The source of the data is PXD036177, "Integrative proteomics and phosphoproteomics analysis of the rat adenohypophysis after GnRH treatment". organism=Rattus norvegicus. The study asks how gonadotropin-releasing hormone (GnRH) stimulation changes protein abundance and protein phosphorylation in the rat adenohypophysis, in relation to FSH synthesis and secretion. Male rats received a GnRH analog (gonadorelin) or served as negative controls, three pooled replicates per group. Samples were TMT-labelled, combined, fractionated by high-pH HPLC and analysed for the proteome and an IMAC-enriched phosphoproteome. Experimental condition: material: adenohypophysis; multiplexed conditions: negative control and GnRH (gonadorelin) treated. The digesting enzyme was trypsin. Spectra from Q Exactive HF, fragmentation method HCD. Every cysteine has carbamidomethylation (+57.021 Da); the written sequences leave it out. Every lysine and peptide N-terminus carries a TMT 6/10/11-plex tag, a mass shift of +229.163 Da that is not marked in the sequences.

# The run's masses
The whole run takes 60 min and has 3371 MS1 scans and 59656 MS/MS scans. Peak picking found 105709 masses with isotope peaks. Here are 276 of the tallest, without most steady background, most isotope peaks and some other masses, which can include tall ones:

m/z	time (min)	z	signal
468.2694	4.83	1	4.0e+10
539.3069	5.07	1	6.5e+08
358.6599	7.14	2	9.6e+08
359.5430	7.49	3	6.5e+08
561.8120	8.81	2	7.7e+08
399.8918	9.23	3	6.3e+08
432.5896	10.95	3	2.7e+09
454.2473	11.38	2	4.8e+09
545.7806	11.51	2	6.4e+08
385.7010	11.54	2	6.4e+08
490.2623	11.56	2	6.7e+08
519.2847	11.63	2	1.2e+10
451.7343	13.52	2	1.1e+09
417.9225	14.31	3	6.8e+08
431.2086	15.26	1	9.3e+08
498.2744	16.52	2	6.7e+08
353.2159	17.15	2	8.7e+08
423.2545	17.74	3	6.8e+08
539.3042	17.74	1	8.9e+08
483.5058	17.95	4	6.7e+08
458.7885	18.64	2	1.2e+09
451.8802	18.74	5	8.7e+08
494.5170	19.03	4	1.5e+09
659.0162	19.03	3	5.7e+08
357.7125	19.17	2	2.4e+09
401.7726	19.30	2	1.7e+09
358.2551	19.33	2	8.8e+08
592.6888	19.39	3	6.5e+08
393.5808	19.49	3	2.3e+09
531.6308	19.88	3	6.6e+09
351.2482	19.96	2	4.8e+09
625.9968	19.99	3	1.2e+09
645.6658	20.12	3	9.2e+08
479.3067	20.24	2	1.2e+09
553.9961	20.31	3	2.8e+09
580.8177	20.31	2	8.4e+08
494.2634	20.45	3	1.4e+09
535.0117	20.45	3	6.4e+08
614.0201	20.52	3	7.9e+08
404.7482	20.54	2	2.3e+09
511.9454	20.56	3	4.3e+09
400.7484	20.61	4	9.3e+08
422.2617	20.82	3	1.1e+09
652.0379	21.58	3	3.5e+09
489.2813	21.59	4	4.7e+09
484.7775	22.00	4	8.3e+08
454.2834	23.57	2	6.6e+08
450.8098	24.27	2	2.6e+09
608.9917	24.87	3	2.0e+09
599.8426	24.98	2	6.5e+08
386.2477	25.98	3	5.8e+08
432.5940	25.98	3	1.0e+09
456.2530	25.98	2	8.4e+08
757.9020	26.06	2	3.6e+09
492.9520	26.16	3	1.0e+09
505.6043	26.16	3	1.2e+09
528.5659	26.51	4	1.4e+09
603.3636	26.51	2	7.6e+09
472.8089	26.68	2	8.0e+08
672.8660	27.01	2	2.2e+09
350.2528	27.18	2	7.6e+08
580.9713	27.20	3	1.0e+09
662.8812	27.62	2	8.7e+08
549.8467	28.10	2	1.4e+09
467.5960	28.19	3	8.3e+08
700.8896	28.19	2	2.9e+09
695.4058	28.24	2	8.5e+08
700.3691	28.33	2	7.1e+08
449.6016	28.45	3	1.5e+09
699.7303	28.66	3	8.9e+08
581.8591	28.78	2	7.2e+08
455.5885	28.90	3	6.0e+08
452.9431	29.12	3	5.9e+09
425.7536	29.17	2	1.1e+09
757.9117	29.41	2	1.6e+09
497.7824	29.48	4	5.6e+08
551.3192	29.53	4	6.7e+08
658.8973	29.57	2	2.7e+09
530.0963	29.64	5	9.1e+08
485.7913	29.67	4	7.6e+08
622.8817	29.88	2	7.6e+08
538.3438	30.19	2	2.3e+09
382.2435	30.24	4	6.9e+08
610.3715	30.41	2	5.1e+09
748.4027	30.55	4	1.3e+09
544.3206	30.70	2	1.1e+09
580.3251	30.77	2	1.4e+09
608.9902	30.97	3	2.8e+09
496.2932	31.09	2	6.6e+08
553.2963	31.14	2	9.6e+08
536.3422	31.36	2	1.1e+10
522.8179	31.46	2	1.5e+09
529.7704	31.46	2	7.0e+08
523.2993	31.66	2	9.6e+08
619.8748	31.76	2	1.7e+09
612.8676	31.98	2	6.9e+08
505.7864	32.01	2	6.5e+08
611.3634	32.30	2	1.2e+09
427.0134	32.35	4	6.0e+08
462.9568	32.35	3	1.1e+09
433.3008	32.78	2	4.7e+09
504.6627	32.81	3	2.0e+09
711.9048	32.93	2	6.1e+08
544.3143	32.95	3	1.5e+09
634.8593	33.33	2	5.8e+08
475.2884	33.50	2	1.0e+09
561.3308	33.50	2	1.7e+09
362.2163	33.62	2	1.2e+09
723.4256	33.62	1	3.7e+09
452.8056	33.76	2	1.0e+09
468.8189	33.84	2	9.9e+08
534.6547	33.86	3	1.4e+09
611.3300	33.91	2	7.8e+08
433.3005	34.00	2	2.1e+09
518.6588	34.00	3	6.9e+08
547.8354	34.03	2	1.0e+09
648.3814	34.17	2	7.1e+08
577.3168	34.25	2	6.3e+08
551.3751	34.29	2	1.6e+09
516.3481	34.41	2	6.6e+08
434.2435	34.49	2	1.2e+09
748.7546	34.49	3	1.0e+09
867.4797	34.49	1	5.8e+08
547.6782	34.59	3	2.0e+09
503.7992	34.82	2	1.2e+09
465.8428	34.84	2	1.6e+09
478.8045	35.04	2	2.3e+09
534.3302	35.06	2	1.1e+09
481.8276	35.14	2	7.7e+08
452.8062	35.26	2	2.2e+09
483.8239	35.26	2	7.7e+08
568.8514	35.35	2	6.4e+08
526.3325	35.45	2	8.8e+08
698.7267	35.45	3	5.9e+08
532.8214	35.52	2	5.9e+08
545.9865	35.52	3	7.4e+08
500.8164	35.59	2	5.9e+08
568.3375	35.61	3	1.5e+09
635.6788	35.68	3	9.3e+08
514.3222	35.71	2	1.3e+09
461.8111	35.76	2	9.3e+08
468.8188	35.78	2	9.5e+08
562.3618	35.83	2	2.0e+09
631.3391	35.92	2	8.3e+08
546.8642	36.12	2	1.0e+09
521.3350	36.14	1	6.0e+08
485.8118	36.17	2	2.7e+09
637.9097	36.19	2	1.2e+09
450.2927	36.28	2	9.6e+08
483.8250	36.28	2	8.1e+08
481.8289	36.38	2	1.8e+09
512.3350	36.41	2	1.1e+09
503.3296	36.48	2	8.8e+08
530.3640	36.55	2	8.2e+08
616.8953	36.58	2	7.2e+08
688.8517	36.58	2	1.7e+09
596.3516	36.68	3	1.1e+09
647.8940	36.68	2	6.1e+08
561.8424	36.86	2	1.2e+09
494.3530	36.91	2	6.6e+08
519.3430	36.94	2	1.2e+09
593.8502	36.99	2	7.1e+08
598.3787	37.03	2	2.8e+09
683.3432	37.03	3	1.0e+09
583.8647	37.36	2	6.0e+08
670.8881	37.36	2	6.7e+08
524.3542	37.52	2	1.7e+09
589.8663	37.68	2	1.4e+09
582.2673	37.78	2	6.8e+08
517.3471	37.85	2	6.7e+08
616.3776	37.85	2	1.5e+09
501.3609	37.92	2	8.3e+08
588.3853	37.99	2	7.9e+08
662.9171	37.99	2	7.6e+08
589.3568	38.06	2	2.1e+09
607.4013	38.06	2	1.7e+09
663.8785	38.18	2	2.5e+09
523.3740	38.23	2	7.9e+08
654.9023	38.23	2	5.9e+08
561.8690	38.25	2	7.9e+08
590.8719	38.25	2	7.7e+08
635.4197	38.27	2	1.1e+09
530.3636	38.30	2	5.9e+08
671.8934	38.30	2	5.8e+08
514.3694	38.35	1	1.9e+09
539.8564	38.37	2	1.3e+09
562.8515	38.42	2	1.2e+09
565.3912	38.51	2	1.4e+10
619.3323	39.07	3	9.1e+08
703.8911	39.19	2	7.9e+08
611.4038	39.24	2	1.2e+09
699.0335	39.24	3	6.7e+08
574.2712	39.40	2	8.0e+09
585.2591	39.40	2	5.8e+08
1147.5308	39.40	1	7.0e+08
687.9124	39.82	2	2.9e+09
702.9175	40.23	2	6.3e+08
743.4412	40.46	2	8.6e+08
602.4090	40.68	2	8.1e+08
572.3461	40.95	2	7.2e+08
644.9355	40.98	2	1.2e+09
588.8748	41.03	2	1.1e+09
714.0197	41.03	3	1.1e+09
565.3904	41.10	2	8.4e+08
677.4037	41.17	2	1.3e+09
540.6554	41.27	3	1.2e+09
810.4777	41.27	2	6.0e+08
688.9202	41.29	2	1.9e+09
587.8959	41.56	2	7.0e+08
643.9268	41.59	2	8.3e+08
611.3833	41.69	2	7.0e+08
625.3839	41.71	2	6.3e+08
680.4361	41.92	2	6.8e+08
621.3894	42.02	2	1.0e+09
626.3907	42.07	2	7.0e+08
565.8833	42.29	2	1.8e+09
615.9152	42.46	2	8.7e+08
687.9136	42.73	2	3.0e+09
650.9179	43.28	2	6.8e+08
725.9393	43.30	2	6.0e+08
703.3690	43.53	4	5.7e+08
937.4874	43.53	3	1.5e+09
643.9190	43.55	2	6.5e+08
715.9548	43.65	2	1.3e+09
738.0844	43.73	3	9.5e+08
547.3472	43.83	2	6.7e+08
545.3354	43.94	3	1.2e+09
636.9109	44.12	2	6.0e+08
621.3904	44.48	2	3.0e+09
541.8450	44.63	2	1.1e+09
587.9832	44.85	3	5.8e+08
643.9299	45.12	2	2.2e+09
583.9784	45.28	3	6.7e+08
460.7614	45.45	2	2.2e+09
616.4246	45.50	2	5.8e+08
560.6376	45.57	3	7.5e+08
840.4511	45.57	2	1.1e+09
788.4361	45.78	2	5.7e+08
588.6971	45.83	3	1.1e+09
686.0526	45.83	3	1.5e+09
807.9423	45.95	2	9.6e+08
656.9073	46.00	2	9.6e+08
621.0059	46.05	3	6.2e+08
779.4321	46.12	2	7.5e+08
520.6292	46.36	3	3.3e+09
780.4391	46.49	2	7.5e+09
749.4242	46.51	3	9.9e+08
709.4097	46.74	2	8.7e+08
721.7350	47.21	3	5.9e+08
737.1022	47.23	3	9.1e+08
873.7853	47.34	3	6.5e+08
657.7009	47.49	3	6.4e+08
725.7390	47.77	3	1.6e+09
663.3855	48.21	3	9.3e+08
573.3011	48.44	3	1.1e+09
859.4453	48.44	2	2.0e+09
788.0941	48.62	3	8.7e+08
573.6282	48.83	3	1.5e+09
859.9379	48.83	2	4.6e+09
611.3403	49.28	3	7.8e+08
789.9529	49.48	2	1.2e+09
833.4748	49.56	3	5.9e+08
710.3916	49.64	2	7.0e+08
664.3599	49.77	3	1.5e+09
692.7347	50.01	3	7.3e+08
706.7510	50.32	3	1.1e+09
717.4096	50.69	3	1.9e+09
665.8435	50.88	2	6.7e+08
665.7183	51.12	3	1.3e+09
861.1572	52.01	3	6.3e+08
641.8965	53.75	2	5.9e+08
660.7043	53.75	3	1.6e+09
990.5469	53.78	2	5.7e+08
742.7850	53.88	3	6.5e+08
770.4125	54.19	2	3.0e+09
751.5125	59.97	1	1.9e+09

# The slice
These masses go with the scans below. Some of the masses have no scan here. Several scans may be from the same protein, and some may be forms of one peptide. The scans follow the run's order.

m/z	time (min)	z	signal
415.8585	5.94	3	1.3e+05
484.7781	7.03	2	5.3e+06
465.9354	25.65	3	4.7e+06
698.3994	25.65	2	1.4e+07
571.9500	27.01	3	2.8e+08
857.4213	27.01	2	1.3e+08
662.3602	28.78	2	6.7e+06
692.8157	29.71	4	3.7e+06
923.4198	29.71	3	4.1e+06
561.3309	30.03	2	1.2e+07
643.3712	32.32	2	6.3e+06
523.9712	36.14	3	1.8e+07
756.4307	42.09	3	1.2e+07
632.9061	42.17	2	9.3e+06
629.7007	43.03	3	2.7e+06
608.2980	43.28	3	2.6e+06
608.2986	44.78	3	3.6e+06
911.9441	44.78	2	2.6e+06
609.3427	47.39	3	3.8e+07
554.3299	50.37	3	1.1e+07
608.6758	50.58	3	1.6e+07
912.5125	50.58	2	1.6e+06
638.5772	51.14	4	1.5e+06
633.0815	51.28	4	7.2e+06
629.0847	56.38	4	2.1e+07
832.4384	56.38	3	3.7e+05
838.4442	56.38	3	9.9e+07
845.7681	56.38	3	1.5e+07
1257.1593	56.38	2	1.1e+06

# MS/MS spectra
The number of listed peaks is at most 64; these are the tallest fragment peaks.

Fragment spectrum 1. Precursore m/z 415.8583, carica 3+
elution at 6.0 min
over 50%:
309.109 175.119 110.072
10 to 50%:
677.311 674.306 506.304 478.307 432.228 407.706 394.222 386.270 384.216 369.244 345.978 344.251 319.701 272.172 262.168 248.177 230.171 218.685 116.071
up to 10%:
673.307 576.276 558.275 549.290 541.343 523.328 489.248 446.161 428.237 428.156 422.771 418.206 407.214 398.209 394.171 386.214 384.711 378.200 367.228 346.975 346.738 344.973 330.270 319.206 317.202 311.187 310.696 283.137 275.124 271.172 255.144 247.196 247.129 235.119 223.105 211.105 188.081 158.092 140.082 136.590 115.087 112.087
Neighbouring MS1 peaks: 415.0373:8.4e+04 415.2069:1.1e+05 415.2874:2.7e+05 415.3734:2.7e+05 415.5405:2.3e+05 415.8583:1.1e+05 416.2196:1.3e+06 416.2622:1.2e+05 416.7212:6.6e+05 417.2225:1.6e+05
Fragment ions: none made
Sequence: unknown

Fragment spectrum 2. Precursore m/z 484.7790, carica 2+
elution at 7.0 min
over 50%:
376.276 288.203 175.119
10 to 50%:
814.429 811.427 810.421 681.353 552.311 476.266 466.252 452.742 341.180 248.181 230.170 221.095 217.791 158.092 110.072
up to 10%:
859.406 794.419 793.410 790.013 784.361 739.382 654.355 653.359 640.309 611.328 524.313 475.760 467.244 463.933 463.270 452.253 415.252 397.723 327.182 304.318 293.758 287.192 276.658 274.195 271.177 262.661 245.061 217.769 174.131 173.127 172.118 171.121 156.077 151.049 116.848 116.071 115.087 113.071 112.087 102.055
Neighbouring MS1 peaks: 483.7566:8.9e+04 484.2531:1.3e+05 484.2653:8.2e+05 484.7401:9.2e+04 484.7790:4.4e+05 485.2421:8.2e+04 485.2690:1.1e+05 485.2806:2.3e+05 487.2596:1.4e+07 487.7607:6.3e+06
Fragment ions: 175.119 = y(1), 288.203 = y(2), 611.328 = y(5), 287.192 = b(1), 415.252 = b(3), 552.311 = b(4), 276.658 = b(4)^2, 681.353 = b(5), 341.180 = b(5)^2, 397.723 = b(6)^2, 158.092 = y(1)-NH3, 271.177 = y(2)-NH3, 524.313 = a(4), 653.359 = a(5), 476.266 = precursor-NH3^2, 102.055 = imm E, 110.072 = imm H, 112.087 = imm R-NH3, 230.170 = tag ion
Sequence: GAGHEIR (98%)
Source protein: Fam49b protein (Cyrib, B2GUZ9)

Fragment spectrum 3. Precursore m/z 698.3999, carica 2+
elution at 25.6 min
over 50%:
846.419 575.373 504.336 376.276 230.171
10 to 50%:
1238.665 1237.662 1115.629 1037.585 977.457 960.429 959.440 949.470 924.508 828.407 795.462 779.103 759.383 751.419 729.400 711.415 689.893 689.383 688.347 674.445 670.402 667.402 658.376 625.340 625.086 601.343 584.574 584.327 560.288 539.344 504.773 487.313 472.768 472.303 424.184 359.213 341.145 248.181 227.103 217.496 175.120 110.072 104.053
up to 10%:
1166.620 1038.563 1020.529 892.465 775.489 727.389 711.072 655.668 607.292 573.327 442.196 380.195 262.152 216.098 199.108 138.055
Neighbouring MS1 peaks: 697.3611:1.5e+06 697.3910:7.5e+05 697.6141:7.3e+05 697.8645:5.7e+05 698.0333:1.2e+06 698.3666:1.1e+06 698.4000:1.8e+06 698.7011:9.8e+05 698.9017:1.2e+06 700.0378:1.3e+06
Fragment ions: 376.276 = y(1), 504.336 = y(2), 667.402 = y(3), 795.462 = y(4), 924.508 = y(5), 1037.585 = y(6), 359.213 = b(1), 472.303 = b(2), 601.343 = b(3), 729.400 = b(4), 892.465 = b(5), 1020.529 = b(6), 487.313 = y(2)-NH3, 689.893 = precursor-NH3^2, 230.171 = tag ion
Sequence: ELEQYQK (99%)
Source protein: High mobility group protein 20A (Hmg20a, A0A8I6ATE6)
Likely interfering peptide: NTDQASMPENTVAQK/3 at m/z 698.03, with 560.288 = b(3), 575.373 = y(3), 674.445 = y(4), 688.347 = b(4), 759.383 = b(5), 775.489 = y(5), 846.419 = b(6), 977.457 = b(7), 1115.629 = y(8)

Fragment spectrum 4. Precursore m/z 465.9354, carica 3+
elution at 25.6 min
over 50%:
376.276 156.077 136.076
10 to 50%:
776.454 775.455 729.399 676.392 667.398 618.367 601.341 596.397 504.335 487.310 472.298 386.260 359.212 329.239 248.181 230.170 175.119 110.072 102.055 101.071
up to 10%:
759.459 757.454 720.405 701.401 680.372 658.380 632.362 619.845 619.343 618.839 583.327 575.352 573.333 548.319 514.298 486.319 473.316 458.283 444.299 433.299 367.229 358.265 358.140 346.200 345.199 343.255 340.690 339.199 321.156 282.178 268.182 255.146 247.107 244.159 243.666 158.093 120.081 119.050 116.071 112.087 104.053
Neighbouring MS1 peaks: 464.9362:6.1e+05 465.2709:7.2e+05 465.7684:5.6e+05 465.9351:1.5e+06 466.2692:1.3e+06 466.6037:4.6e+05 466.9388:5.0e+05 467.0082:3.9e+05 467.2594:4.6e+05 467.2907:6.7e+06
The same neutral mass as scan 3, in a different charge state and at about the same time. The peaks in common include scan 3's b(1), b(2), b(3), b(4), y(1), y(2) and y(3).
Fragment ions: 376.276 = y(1), 504.335 = y(2), 667.398 = y(3), 359.212 = b(1), 472.298 = b(2), 601.341 = b(3), 729.399 = b(4), 358.265 = y(1)-H2O, 487.310 = y(2)-NH3, 244.159 = y(2)-NH3^2, 583.327 = b(3)-H2O, 444.299 = a(2), 701.401 = a(4), 101.071 = imm Q, 102.055 = imm E, 136.076 = imm Y, 230.170 = tag ion
Sequence: ELEQYQK (99%)
Source protein: High mobility group protein 20A (Hmg20a, A0A8I6ATE6)

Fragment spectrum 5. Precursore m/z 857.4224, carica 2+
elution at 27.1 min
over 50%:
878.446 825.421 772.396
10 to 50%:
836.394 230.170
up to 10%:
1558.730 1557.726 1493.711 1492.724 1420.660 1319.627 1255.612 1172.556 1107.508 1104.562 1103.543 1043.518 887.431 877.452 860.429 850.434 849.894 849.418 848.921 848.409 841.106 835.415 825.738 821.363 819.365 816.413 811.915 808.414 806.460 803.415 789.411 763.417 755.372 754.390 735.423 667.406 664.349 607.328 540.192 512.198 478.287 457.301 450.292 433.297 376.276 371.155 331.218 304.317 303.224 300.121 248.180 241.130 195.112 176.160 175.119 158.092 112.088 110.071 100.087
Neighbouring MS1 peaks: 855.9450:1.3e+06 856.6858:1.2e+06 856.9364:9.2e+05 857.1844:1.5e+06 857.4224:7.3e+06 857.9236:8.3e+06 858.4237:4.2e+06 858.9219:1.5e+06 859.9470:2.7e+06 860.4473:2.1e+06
Fragment ions: 175.119 = y(1), 836.394 = y(7), 1107.508 = y(10), 331.218 = b(1), 478.287 = b(2), 607.328 = b(3), 664.349 = b(4), 763.417 = b(5), 878.446 = b(6), 158.092 = y(1)-NH3, 772.396 = y(7)-CH4SO, 819.365 = y(7)-NH3, 1043.518 = y(10)-CH4SO, 1172.556 = y(11)-CH4SO, 1319.627 = y(12)-CH4SO, 860.429 = b(6)-H2O, 303.224 = a(1), 450.292 = a(2), 735.423 = a(5), 825.421 = precursor-CH4SO^2, 848.409 = precursor-H2O^2, 112.088 = imm R-NH3, 230.170 = tag ion
Sequence: TFEGVDPQTTSM[Oxidation]R (99%)
Source protein: Rab GDP dissociation inhibitor alpha (Gdi1, P50398)

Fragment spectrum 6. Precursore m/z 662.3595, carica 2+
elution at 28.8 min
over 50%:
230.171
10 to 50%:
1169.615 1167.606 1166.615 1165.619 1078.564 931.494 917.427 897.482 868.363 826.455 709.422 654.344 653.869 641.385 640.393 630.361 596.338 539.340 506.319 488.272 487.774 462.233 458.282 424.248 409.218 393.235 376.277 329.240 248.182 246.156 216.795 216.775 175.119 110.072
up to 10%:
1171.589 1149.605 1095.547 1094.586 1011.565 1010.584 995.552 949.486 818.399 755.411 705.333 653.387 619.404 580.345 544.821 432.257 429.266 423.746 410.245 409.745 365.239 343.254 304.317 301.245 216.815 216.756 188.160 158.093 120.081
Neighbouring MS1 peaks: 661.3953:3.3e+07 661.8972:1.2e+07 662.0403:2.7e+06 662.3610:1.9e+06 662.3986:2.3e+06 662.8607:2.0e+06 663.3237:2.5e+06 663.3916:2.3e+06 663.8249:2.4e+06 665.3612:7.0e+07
Fragment ions: 175.119 = y(1), 246.156 = y(2), 462.233 = y(4), 818.399 = y(7), 931.494 = y(8), 393.235 = b(1), 506.319 = b(2), 619.404 = b(3), 1078.564 = b(7), 1149.605 = b(8), 158.093 = y(1)-NH3, 365.239 = a(1), 230.171 = tag ion
Sequence: YILNESEAR (99%)
Source protein: B-related factor 1 (Brf1, A6KBX3)

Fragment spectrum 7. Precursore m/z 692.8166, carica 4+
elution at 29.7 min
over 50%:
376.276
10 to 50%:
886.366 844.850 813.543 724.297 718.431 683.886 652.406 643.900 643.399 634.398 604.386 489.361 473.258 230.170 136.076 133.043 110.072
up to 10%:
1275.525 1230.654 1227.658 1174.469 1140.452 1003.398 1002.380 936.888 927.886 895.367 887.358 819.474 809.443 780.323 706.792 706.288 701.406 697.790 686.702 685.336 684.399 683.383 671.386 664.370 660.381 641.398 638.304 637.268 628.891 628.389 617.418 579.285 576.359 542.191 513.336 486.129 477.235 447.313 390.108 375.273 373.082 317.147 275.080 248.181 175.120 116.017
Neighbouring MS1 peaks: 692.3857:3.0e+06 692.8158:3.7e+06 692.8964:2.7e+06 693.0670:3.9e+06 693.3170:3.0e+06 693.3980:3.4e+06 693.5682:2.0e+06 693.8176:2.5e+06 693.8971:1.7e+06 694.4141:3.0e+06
Fragment ions: 376.276 = y(1), 489.361 = y(2), 604.386 = y(3), 718.431 = y(4), 477.235 = b(2), 637.268 = b(3), 724.297 = b(4), 887.358 = b(5), 1002.380 = b(6), 1174.469 = b(8), 1275.525 = b(9), 706.792 = b(10)^2, 780.323 = b(11)^2, 844.850 = b(12)^2, 895.367 = b(13)^2, 1140.452 = b(17)^2, 701.406 = y(4)-NH3, 706.288 = b(4)-H2O, 697.790 = b(10)-H2O^2, 886.366 = b(13)-H2O^2, 936.888 = b(14)-H2O^2, 275.080 = internal CN, 390.108 = internal CND, 110.072 = imm H, 133.043 = imm C(cam), 136.076 = imm Y, 230.170 = tag ion
Sequence: CSCSYDATTHFETTCNDIK (99%)
Source protein: Rab GDP dissociation inhibitor alpha (Gdi1, P50398)

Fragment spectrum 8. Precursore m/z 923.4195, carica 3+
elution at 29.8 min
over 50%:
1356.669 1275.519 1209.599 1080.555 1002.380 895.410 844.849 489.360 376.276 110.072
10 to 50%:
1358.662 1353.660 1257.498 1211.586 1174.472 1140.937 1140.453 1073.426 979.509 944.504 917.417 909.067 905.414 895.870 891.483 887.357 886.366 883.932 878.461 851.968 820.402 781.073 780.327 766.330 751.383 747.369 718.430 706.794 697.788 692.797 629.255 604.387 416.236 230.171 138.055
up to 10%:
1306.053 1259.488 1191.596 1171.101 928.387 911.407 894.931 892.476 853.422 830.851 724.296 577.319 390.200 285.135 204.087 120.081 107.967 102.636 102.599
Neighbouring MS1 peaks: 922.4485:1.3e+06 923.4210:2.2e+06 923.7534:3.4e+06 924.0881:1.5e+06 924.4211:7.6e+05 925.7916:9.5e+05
The same neutral mass as scan 7, at another charge and at about the same time. Recurring here: scan 7's b(10)^2, b(11)^2, b(12)^2, b(17)^2, y(1), y(2), y(3) and y(4).
Fragment ions: 376.276 = y(1), 489.360 = y(2), 604.387 = y(3), 718.430 = y(4), 878.461 = y(5), 979.509 = y(6), 1080.555 = y(7), 1209.599 = y(8), 1356.669 = y(9), 747.369 = y(10)^2, 883.932 = y(13)^2, 390.200 = b(1), 724.296 = b(4), 887.357 = b(5), 1002.380 = b(6), 1073.426 = b(7), 1174.472 = b(8), 1275.519 = b(9), 706.794 = b(10)^2, 780.327 = b(11)^2, 844.849 = b(12)^2, 1140.453 = b(17)^2, 1191.596 = y(8)-H2O, 1257.498 = b(9)-H2O, 697.788 = b(10)-H2O^2, 886.366 = b(13)-H2O^2, 917.417 = precursor-H2O^3, 285.135 = internal HF, 110.072 = imm H, 120.081 = imm F, 230.171 = tag ion
Sequence: CSCSYDATTHFETTCNDIK (99%)
Source protein: Rab GDP dissociation inhibitor alpha (Gdi1, P50398)

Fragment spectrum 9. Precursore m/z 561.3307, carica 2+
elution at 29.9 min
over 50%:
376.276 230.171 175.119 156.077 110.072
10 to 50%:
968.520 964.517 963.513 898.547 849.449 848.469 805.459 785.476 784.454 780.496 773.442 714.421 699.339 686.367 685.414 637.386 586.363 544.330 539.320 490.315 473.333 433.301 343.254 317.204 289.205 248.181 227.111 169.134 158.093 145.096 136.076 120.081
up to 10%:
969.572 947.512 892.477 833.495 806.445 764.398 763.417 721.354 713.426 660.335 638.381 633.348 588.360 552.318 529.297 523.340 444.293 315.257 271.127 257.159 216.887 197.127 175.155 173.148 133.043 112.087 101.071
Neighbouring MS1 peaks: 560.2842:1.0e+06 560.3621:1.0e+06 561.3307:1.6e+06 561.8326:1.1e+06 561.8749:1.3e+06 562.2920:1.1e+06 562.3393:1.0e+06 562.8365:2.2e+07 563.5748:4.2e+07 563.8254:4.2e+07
Fragment ions: 175.119 = y(1), 805.459 = y(7), 317.204 = b(1), 685.414 = b(5), 848.469 = b(6), 158.093 = y(1)-NH3, 257.159 = y(2)-NH3, 289.205 = a(1), 112.087 = imm R-NH3, 136.076 = imm Y, 230.171 = tag ion
Sequence: SPLTGYVR (95%)
Source protein: High mobility group protein 20A (Hmg20a, A0A8I6ATE6)

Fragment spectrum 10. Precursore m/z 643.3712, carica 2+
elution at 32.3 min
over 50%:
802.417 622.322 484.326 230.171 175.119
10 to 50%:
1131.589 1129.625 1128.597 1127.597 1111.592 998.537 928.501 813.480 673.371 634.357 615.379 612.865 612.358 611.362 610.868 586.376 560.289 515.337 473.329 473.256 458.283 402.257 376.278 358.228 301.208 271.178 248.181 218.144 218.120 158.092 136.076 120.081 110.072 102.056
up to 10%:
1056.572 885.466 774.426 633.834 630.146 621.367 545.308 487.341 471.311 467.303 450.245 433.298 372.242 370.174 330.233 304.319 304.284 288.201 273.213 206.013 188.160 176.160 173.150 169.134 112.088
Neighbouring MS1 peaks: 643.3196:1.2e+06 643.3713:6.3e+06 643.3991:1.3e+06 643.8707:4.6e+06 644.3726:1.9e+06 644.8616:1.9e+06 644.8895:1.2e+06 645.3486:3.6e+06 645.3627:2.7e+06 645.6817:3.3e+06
Fragment ions: 175.119 = y(1), 288.201 = y(2), 484.326 = y(4), 813.480 = y(7), 928.501 = y(8), 358.228 = b(1), 473.256 = b(2), 560.289 = b(3), 673.371 = b(4), 802.417 = b(5), 998.537 = b(7), 158.092 = y(1)-NH3, 271.178 = y(2)-NH3, 467.303 = y(4)-NH3, 330.233 = a(1), 634.357 = precursor-H2O^2, 102.056 = imm E, 112.088 = imm R-NH3, 230.171 = tag ion
Sequence: QDSLEPVLR (99%)
Source protein: RCG26937 (rCG_26937, A6HLR5)

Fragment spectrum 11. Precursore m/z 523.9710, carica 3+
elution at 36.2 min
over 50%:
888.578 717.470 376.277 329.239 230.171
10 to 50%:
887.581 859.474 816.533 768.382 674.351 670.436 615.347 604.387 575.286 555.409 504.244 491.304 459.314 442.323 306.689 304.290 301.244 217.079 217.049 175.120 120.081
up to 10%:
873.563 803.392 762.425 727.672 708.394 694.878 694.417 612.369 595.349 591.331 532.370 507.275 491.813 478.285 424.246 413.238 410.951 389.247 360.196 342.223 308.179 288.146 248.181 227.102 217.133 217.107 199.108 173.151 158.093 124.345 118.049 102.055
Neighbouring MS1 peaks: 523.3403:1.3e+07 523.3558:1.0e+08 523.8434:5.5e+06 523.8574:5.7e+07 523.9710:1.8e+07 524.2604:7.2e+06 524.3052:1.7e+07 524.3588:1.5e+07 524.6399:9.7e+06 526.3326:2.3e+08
Fragment ions: 175.120 = y(1), 389.247 = y(3), 615.347 = y(5), 308.179 = y(5)^2, 762.425 = y(6), 859.474 = y(7), 612.369 = b(3), 306.689 = b(3)^2, 478.285 = b(6)^2, 591.331 = b(8)^2, 158.093 = y(1)-NH3, 595.349 = b(3)-NH3, 694.417 = b(4)-NH3, 102.055 = imm E, 120.081 = imm F, 230.171 = tag ion
Sequence: RPEVPFPEITR (99%)
Source protein: High mobility group protein 20A (Hmg20a, A0A8I6ATE6)
Likely interfering peptide: NCAVEFNFGQR/3 at m/z 524.26, with 504.244 = b(2), 575.286 = b(3), 674.351 = b(4), 768.382 = y(6), 803.392 = b(5)

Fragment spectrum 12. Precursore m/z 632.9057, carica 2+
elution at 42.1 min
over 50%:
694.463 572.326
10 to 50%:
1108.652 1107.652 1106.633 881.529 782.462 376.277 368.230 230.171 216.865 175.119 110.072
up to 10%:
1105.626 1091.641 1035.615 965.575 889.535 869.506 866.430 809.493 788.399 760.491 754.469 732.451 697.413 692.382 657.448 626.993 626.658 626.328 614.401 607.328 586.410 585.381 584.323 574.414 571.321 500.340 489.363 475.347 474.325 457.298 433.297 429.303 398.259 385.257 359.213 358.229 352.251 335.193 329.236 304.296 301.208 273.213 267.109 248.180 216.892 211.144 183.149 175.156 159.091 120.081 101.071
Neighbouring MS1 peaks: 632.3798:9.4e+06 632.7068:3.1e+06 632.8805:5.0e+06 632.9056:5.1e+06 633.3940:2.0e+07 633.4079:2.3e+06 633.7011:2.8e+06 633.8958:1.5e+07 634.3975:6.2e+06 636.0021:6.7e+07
Fragment ions: 376.277 = y(1), 489.363 = y(2), 889.535 = b(6), 101.071 = imm Q, 120.081 = imm F, 230.171 = tag ion
Sequence: FSQALLK (45%)
Source protein: Phosphatidylinositol 3-kinase catalytic subunit type 3 (Pik3c3, O88763), if the peptide is right
Likely interfering peptide: ELLFHHEWVVK/3 at m/z 632.37, with 475.347 = y(2), 574.414 = y(3), 585.381 = b(3), 732.451 = b(4), 760.491 = y(4), 869.506 = b(5)

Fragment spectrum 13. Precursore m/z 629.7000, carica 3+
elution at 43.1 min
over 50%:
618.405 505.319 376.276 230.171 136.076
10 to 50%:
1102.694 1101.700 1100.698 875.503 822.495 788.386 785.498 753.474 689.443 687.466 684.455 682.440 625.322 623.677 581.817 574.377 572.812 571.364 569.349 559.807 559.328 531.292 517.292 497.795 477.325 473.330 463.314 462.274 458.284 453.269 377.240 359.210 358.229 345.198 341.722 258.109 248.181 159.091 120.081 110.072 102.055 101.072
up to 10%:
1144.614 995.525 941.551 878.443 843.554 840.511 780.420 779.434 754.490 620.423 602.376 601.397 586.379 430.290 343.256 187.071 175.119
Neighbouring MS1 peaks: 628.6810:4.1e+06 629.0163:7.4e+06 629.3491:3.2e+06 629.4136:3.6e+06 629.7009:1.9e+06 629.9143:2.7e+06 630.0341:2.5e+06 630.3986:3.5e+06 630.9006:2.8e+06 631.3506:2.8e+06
Fragment ions: 376.276 = y(1), 505.319 = y(2), 618.405 = y(3), 689.443 = y(4), 875.503 = y(6), 359.210 = b(1), 569.349 = b(3), 682.440 = b(4), 753.474 = b(5), 840.511 = b(6), 941.551 = b(7), 822.495 = b(6)-H2O, 258.109 = internal AGE, 102.055 = imm E, 230.171 = tag ion
Sequence: EPILASTAGEAIEK (99%)
Source protein: B-related factor 1 (Brf1, A6KBX3)

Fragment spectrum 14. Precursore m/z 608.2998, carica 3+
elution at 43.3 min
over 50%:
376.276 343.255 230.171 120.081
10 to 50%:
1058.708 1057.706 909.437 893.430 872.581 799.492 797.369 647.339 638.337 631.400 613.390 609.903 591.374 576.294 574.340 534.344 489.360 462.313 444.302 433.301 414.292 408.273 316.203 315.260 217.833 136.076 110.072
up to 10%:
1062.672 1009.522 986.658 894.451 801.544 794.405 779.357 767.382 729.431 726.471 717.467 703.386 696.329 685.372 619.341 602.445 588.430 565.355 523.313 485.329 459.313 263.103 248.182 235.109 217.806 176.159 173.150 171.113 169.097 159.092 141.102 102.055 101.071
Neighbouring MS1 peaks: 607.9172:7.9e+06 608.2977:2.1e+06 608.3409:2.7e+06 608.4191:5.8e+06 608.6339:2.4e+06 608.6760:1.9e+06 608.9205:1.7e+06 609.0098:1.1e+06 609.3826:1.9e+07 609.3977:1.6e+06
Fragment ions: 376.276 = y(1), 523.313 = y(2), 638.337 = y(3), 767.382 = y(4), 696.329 = y(10)^2, 576.294 = b(4), 647.339 = b(5), 794.405 = b(6), 909.437 = b(7), 459.313 = y(2)-CH4SO, 574.340 = y(3)-CH4SO, 703.386 = y(4)-CH4SO, 619.341 = a(5), 102.055 = imm E, 120.081 = imm F, 230.171 = tag ion
Sequence: MAGSAFDFEN[Deamidated]M[Oxidation]K (99%)
Source protein: Rab GDP dissociation inhibitor alpha (Gdi1, P50398)

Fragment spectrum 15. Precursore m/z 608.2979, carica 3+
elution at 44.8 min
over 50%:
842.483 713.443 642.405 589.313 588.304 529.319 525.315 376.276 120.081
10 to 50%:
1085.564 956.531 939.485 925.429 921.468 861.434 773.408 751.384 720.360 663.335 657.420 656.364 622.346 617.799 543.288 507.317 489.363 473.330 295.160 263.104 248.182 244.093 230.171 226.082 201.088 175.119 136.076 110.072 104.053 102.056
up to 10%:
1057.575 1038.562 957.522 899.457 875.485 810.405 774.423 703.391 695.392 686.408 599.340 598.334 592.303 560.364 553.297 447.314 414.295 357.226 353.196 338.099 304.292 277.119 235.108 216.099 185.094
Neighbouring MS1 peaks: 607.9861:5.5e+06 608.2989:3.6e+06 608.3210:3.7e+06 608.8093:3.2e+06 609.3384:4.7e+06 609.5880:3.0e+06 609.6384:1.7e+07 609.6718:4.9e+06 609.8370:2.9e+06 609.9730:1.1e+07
Fragment ions: 376.276 = y(1), 507.317 = y(2), 622.346 = y(3), 751.384 = y(4), 592.303 = b(4), 663.335 = b(5), 810.405 = b(6), 925.429 = b(7), 599.340 = b(5)-CH4SO, 861.434 = b(7)-CH4SO, 216.099 = internal AGS, 102.056 = imm E, 104.053 = imm M, 120.081 = imm F, 230.171 = tag ion
Sequence: M[Oxidation]AGSAFDFEN[Deamidated]MK (99%)
Source protein: Rab GDP dissociation inhibitor alpha (Gdi1, P50398)

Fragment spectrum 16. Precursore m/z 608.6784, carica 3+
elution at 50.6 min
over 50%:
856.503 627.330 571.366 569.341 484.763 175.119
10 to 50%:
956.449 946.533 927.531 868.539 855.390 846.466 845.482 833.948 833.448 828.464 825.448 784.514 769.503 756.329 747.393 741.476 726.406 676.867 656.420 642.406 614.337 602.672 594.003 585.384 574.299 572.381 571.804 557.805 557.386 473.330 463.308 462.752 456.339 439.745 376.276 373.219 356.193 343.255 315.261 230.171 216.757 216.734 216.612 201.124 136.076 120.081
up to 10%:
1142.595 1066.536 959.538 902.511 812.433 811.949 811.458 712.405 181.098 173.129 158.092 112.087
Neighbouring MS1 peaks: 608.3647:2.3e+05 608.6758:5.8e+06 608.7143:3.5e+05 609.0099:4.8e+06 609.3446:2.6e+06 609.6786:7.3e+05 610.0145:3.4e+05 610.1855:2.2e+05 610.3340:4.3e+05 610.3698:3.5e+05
Fragment ions: 175.119 = y(1), 756.329 = y(6), 855.390 = y(7), 956.449 = y(8), 343.255 = b(1), 456.339 = b(2), 585.384 = b(3), 656.420 = b(4), 769.503 = b(5), 825.448 = b(13)^2, 158.092 = y(1)-NH3, 315.261 = a(1), 557.386 = a(3), 602.672 = precursor-H2O^3, 112.087 = imm R-NH3, 230.171 = tag ion
Sequence: LLEALVTVADEEHR (90%)
Source protein: HEAT repeat containing 5A (Heatr5a, A0ABK0LG41)

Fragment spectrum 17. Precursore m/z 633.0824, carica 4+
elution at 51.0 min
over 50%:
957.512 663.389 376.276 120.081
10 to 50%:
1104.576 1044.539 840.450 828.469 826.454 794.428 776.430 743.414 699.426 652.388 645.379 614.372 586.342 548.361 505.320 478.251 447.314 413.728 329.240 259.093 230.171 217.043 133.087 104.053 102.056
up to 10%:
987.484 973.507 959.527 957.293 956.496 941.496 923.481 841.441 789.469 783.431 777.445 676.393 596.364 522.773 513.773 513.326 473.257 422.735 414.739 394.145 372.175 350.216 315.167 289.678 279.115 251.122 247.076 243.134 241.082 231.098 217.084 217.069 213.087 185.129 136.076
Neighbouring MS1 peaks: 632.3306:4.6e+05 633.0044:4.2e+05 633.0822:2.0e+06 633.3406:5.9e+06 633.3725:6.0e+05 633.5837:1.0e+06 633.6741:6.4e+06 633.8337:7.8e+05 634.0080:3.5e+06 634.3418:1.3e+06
Fragment ions: 376.276 = y(1), 505.320 = y(2), 652.388 = y(3), 783.431 = y(4), 840.450 = y(5), 987.484 = y(6), 329.240 = b(1), 513.326 = b(3), 614.372 = b(4), 743.414 = b(5), 973.507 = b(7), 1044.539 = b(8), 596.364 = b(4)-H2O, 826.454 = b(6)-H2O, 315.167 = internal SNL, 102.056 = imm E, 104.053 = imm M, 120.081 = imm F, 230.171 = tag ion
Sequence: VPSTETEALASNLM[Oxidation]GMFEK (99%)
Source protein: Rab GDP dissociation inhibitor alpha (Gdi1, P50398)
Likely interfering peptide: NELLEEFMDTAK/3 at m/z 633.34, with 447.314 = y(2), 473.257 = b(2), 548.361 = y(3), 586.342 = b(3), 663.389 = y(4), 699.426 = b(4), 794.428 = y(5), 828.469 = b(5), 941.496 = y(6), 957.512 = b(6), 1104.576 = b(7)

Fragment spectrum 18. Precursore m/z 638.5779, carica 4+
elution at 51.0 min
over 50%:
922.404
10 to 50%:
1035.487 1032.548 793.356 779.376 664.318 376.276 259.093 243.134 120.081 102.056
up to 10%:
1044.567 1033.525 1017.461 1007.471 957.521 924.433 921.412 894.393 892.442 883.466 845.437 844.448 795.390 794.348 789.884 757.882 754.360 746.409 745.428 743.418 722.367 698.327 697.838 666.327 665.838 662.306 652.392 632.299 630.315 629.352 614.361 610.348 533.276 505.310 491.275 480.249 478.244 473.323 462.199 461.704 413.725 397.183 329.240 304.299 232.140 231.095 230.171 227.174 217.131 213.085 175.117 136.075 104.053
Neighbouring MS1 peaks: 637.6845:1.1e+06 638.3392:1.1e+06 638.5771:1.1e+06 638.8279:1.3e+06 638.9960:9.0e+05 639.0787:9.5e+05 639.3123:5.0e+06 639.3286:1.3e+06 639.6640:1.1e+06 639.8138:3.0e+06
Fragment ions: none made
Sequence: no confident match

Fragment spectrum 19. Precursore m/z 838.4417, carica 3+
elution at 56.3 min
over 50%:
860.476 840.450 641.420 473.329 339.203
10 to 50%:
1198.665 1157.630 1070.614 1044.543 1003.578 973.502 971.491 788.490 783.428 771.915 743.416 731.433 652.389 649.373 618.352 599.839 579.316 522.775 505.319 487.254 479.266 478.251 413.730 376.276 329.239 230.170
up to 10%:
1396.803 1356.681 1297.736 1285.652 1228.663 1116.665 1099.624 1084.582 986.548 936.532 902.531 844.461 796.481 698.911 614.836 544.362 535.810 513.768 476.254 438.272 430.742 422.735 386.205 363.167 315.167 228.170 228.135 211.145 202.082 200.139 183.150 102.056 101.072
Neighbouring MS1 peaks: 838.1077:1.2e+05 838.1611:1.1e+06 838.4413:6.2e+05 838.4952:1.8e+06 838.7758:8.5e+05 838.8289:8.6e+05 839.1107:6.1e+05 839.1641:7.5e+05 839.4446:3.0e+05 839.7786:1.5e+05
Relative to scan 17, this peptide measures about 16.00 Da lighter. Shared peaks include scan 17's b(5), b(7), b(8), y(1), y(2), y(3), y(4) and y(5). Shifted by that mass: scan 17's y(6) to 971.491.
Fragment ions: 376.276 = y(1), 505.319 = y(2), 652.389 = y(3), 783.428 = y(4), 840.450 = y(5), 971.491 = y(6), 1084.582 = y(7), 1285.652 = y(9), 1356.681 = y(10), 329.239 = b(1), 743.416 = b(5), 844.461 = b(6), 973.502 = b(7), 1044.543 = b(8), 1157.630 = b(9), 1228.663 = b(10), 315.167 = internal SNL, 386.205 = internal LASN, 102.056 = imm E, 230.170 = tag ion
Sequence: VPSTETEALASNLMGMFEK (99%)
Source protein: Rab GDP dissociation inhibitor alpha (Gdi1, P50398)

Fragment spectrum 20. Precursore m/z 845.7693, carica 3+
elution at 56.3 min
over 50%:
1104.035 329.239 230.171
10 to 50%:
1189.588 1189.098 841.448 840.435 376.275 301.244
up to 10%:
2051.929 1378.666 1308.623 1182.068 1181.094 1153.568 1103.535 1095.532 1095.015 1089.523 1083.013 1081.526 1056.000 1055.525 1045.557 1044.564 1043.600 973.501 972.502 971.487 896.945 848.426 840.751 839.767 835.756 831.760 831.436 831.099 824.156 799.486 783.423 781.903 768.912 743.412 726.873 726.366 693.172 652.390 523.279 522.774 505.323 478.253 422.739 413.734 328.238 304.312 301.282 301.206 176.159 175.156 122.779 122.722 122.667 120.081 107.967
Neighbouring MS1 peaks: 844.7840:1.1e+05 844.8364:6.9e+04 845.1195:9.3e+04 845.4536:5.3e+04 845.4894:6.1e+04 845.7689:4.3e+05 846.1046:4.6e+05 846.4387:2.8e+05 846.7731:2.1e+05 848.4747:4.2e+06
Fragment ions: none made
Sequence: unknown

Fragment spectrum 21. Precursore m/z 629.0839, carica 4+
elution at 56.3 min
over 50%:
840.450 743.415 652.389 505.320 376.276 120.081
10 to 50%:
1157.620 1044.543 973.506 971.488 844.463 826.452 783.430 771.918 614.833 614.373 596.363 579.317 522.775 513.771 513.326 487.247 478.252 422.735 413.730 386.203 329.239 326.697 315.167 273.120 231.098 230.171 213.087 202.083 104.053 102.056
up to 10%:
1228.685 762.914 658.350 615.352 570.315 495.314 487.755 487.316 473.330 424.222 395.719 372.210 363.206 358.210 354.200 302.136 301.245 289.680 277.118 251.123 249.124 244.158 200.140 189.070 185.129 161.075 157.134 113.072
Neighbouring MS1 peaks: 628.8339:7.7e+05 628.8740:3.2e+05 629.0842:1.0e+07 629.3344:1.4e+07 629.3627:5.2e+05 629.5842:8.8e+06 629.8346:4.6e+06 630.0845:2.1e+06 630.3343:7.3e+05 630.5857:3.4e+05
The same neutral mass as scan 19, at another charge and at about the same time. Recurring here: scan 19's b(8), b(9), y(1), y(2), y(3), y(4), y(5) and y(6).
Fragment ions: 376.276 = y(1), 505.320 = y(2), 652.389 = y(3), 326.697 = y(3)^2, 783.430 = y(4), 840.450 = y(5), 971.488 = y(6), 329.239 = b(1), 513.326 = b(3), 614.373 = b(4), 743.415 = b(5), 844.463 = b(6), 973.506 = b(7), 1044.543 = b(8), 1157.620 = b(9), 244.158 = y(2)-H2O^2, 495.314 = b(3)-H2O, 596.363 = b(4)-H2O, 826.452 = b(6)-H2O, 301.245 = a(1), 157.134 = internal AL-CO, 161.075 = internal MG-CO, 185.129 = internal AL, 189.070 = internal MG, 202.083 = internal SN, 213.087 = internal TE-H2O, 231.098 = internal TE, 249.124 = internal FE-CO, 273.120 = internal ASN, 277.118 = internal FE, 302.136 = internal TEA, 315.167 = internal SNL, 386.203 = internal LASN, 102.056 = imm E, 104.053 = imm M, 120.081 = imm F, 230.171 = tag ion
Sequence: VPSTETEALASNLMGMFEK (99%)
Source protein: Rab GDP dissociation inhibitor alpha (Gdi1, P50398)

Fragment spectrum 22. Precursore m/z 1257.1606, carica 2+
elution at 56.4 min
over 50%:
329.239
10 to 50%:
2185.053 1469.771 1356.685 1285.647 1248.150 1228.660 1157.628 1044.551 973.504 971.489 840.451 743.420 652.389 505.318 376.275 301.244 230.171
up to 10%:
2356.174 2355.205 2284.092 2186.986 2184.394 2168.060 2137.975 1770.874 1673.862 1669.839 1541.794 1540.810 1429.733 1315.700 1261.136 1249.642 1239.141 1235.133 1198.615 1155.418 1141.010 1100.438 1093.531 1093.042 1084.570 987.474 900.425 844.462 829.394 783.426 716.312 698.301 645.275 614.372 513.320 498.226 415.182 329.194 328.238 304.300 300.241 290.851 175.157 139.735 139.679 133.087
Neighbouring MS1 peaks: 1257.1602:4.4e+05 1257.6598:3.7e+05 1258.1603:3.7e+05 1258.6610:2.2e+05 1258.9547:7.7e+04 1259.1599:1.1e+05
Same neutral mass as scan 21, in a different charge state and at about the same time. The peaks in common include scan 21's b(8), b(9), y(1), y(2), y(3), y(4), y(5) and y(6).
Fragment ions: 376.275 = y(1), 505.318 = y(2), 652.389 = y(3), 783.426 = y(4), 840.451 = y(5), 971.489 = y(6), 1084.570 = y(7), 1198.615 = y(8), 1285.647 = y(9), 1356.685 = y(10), 1469.771 = y(11), 1540.810 = y(12), 1669.839 = y(13), 1770.874 = y(14), 2185.053 = y(18), 1093.042 = y(18)^2, 329.239 = b(1), 513.320 = b(3), 614.372 = b(4), 743.420 = b(5), 844.462 = b(6), 973.504 = b(7), 1044.551 = b(8), 1157.628 = b(9), 1228.660 = b(10), 1315.700 = b(11), 1429.733 = b(12), 1673.862 = b(14), 2168.060 = y(18)-NH3, 301.244 = a(1), 1248.150 = precursor-H2O^2, 415.182 = internal PSTE, 645.275 = internal PSTETE, 230.171 = tag ion
Sequence: VPSTETEALASNLMGMFEK (99%)
Source protein: Rab GDP dissociation inhibitor alpha (Gdi1, P50398)

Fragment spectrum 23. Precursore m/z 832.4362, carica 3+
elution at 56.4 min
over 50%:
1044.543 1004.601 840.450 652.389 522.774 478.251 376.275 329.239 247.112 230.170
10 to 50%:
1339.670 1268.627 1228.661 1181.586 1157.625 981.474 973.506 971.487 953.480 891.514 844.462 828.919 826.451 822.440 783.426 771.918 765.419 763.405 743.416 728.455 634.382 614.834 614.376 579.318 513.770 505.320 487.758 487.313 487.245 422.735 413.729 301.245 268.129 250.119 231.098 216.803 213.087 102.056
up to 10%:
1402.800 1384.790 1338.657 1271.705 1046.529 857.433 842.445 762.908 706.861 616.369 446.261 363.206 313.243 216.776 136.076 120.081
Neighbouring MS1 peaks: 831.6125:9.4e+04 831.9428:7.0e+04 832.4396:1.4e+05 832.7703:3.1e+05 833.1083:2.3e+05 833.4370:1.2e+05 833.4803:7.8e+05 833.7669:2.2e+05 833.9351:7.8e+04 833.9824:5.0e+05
Fragment ions: none made
Sequence: no confident match

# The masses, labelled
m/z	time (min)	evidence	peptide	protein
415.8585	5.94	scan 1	unknown	-
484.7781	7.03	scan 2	GAGHEIR	Cyrib
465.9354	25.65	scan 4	ELEQYQK	Hmg20a
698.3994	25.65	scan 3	ELEQYQK	Hmg20a
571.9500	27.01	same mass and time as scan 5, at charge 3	TFEGVDPQTTSM[Oxidation]R	Gdi1
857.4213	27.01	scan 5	TFEGVDPQTTSM[Oxidation]R	Gdi1
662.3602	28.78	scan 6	YILNESEAR	Brf1
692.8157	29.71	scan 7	CSCSYDATTHFETTCNDIK	Gdi1
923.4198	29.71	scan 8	CSCSYDATTHFETTCNDIK	Gdi1
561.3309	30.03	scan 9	SPLTGYVR	Hmg20a
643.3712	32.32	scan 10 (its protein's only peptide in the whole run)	QDSLEPVLR	RCG26937 (A6HLR5) (rests on one peptide)
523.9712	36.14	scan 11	RPEVPFPEITR	Hmg20a
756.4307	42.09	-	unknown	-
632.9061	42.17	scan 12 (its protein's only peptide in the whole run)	FSQALLK (only a guess)	Pik3c3, if the peptide is right (rests on one peptide)
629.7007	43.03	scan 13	EPILASTAGEAIEK	Brf1
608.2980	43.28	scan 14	MAGSAFDFEN[Deamidated]M[Oxidation]K	Gdi1
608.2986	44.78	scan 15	M[Oxidation]AGSAFDFEN[Deamidated]MK	Gdi1
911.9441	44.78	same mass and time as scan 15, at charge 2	M[Oxidation]AGSAFDFEN[Deamidated]MK	Gdi1
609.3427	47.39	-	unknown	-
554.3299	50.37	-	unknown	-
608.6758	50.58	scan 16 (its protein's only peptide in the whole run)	LLEALVTVADEEHR	Heatr5a (rests on one peptide)
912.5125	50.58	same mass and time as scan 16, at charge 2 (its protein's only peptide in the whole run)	LLEALVTVADEEHR	Heatr5a (rests on one peptide)
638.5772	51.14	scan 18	unknown	-
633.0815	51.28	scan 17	VPSTETEALASNLM[Oxidation]GMFEK	Gdi1
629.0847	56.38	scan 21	VPSTETEALASNLMGMFEK	Gdi1
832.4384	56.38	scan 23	unknown	-
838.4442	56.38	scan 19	VPSTETEALASNLMGMFEK	Gdi1
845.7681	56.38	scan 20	unknown	-
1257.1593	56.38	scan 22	VPSTETEALASNLMGMFEK	Gdi1

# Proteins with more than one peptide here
- Scans 3, 4, 9 and 11: 3 peptides of High mobility group protein 20A (Hmg20a, A0A8I6ATE6). These scans cover residues 108-115, 128-138 and 169-175 of its 350 residues.
- Scans 5, 7, 8, 14, 15, 17, 19, 21 and 22: 4 peptides of Rab GDP dissociation inhibitor alpha (Gdi1, P50398). These scans cover residues 119-137, 157-169, 400-418 and 424-435 of its 447 residues.
- Scans 6 and 13: 2 peptides of B-related factor 1 (Brf1, A6KBX3). These scans cover residues 469-477 and 523-536 of its 686 residues.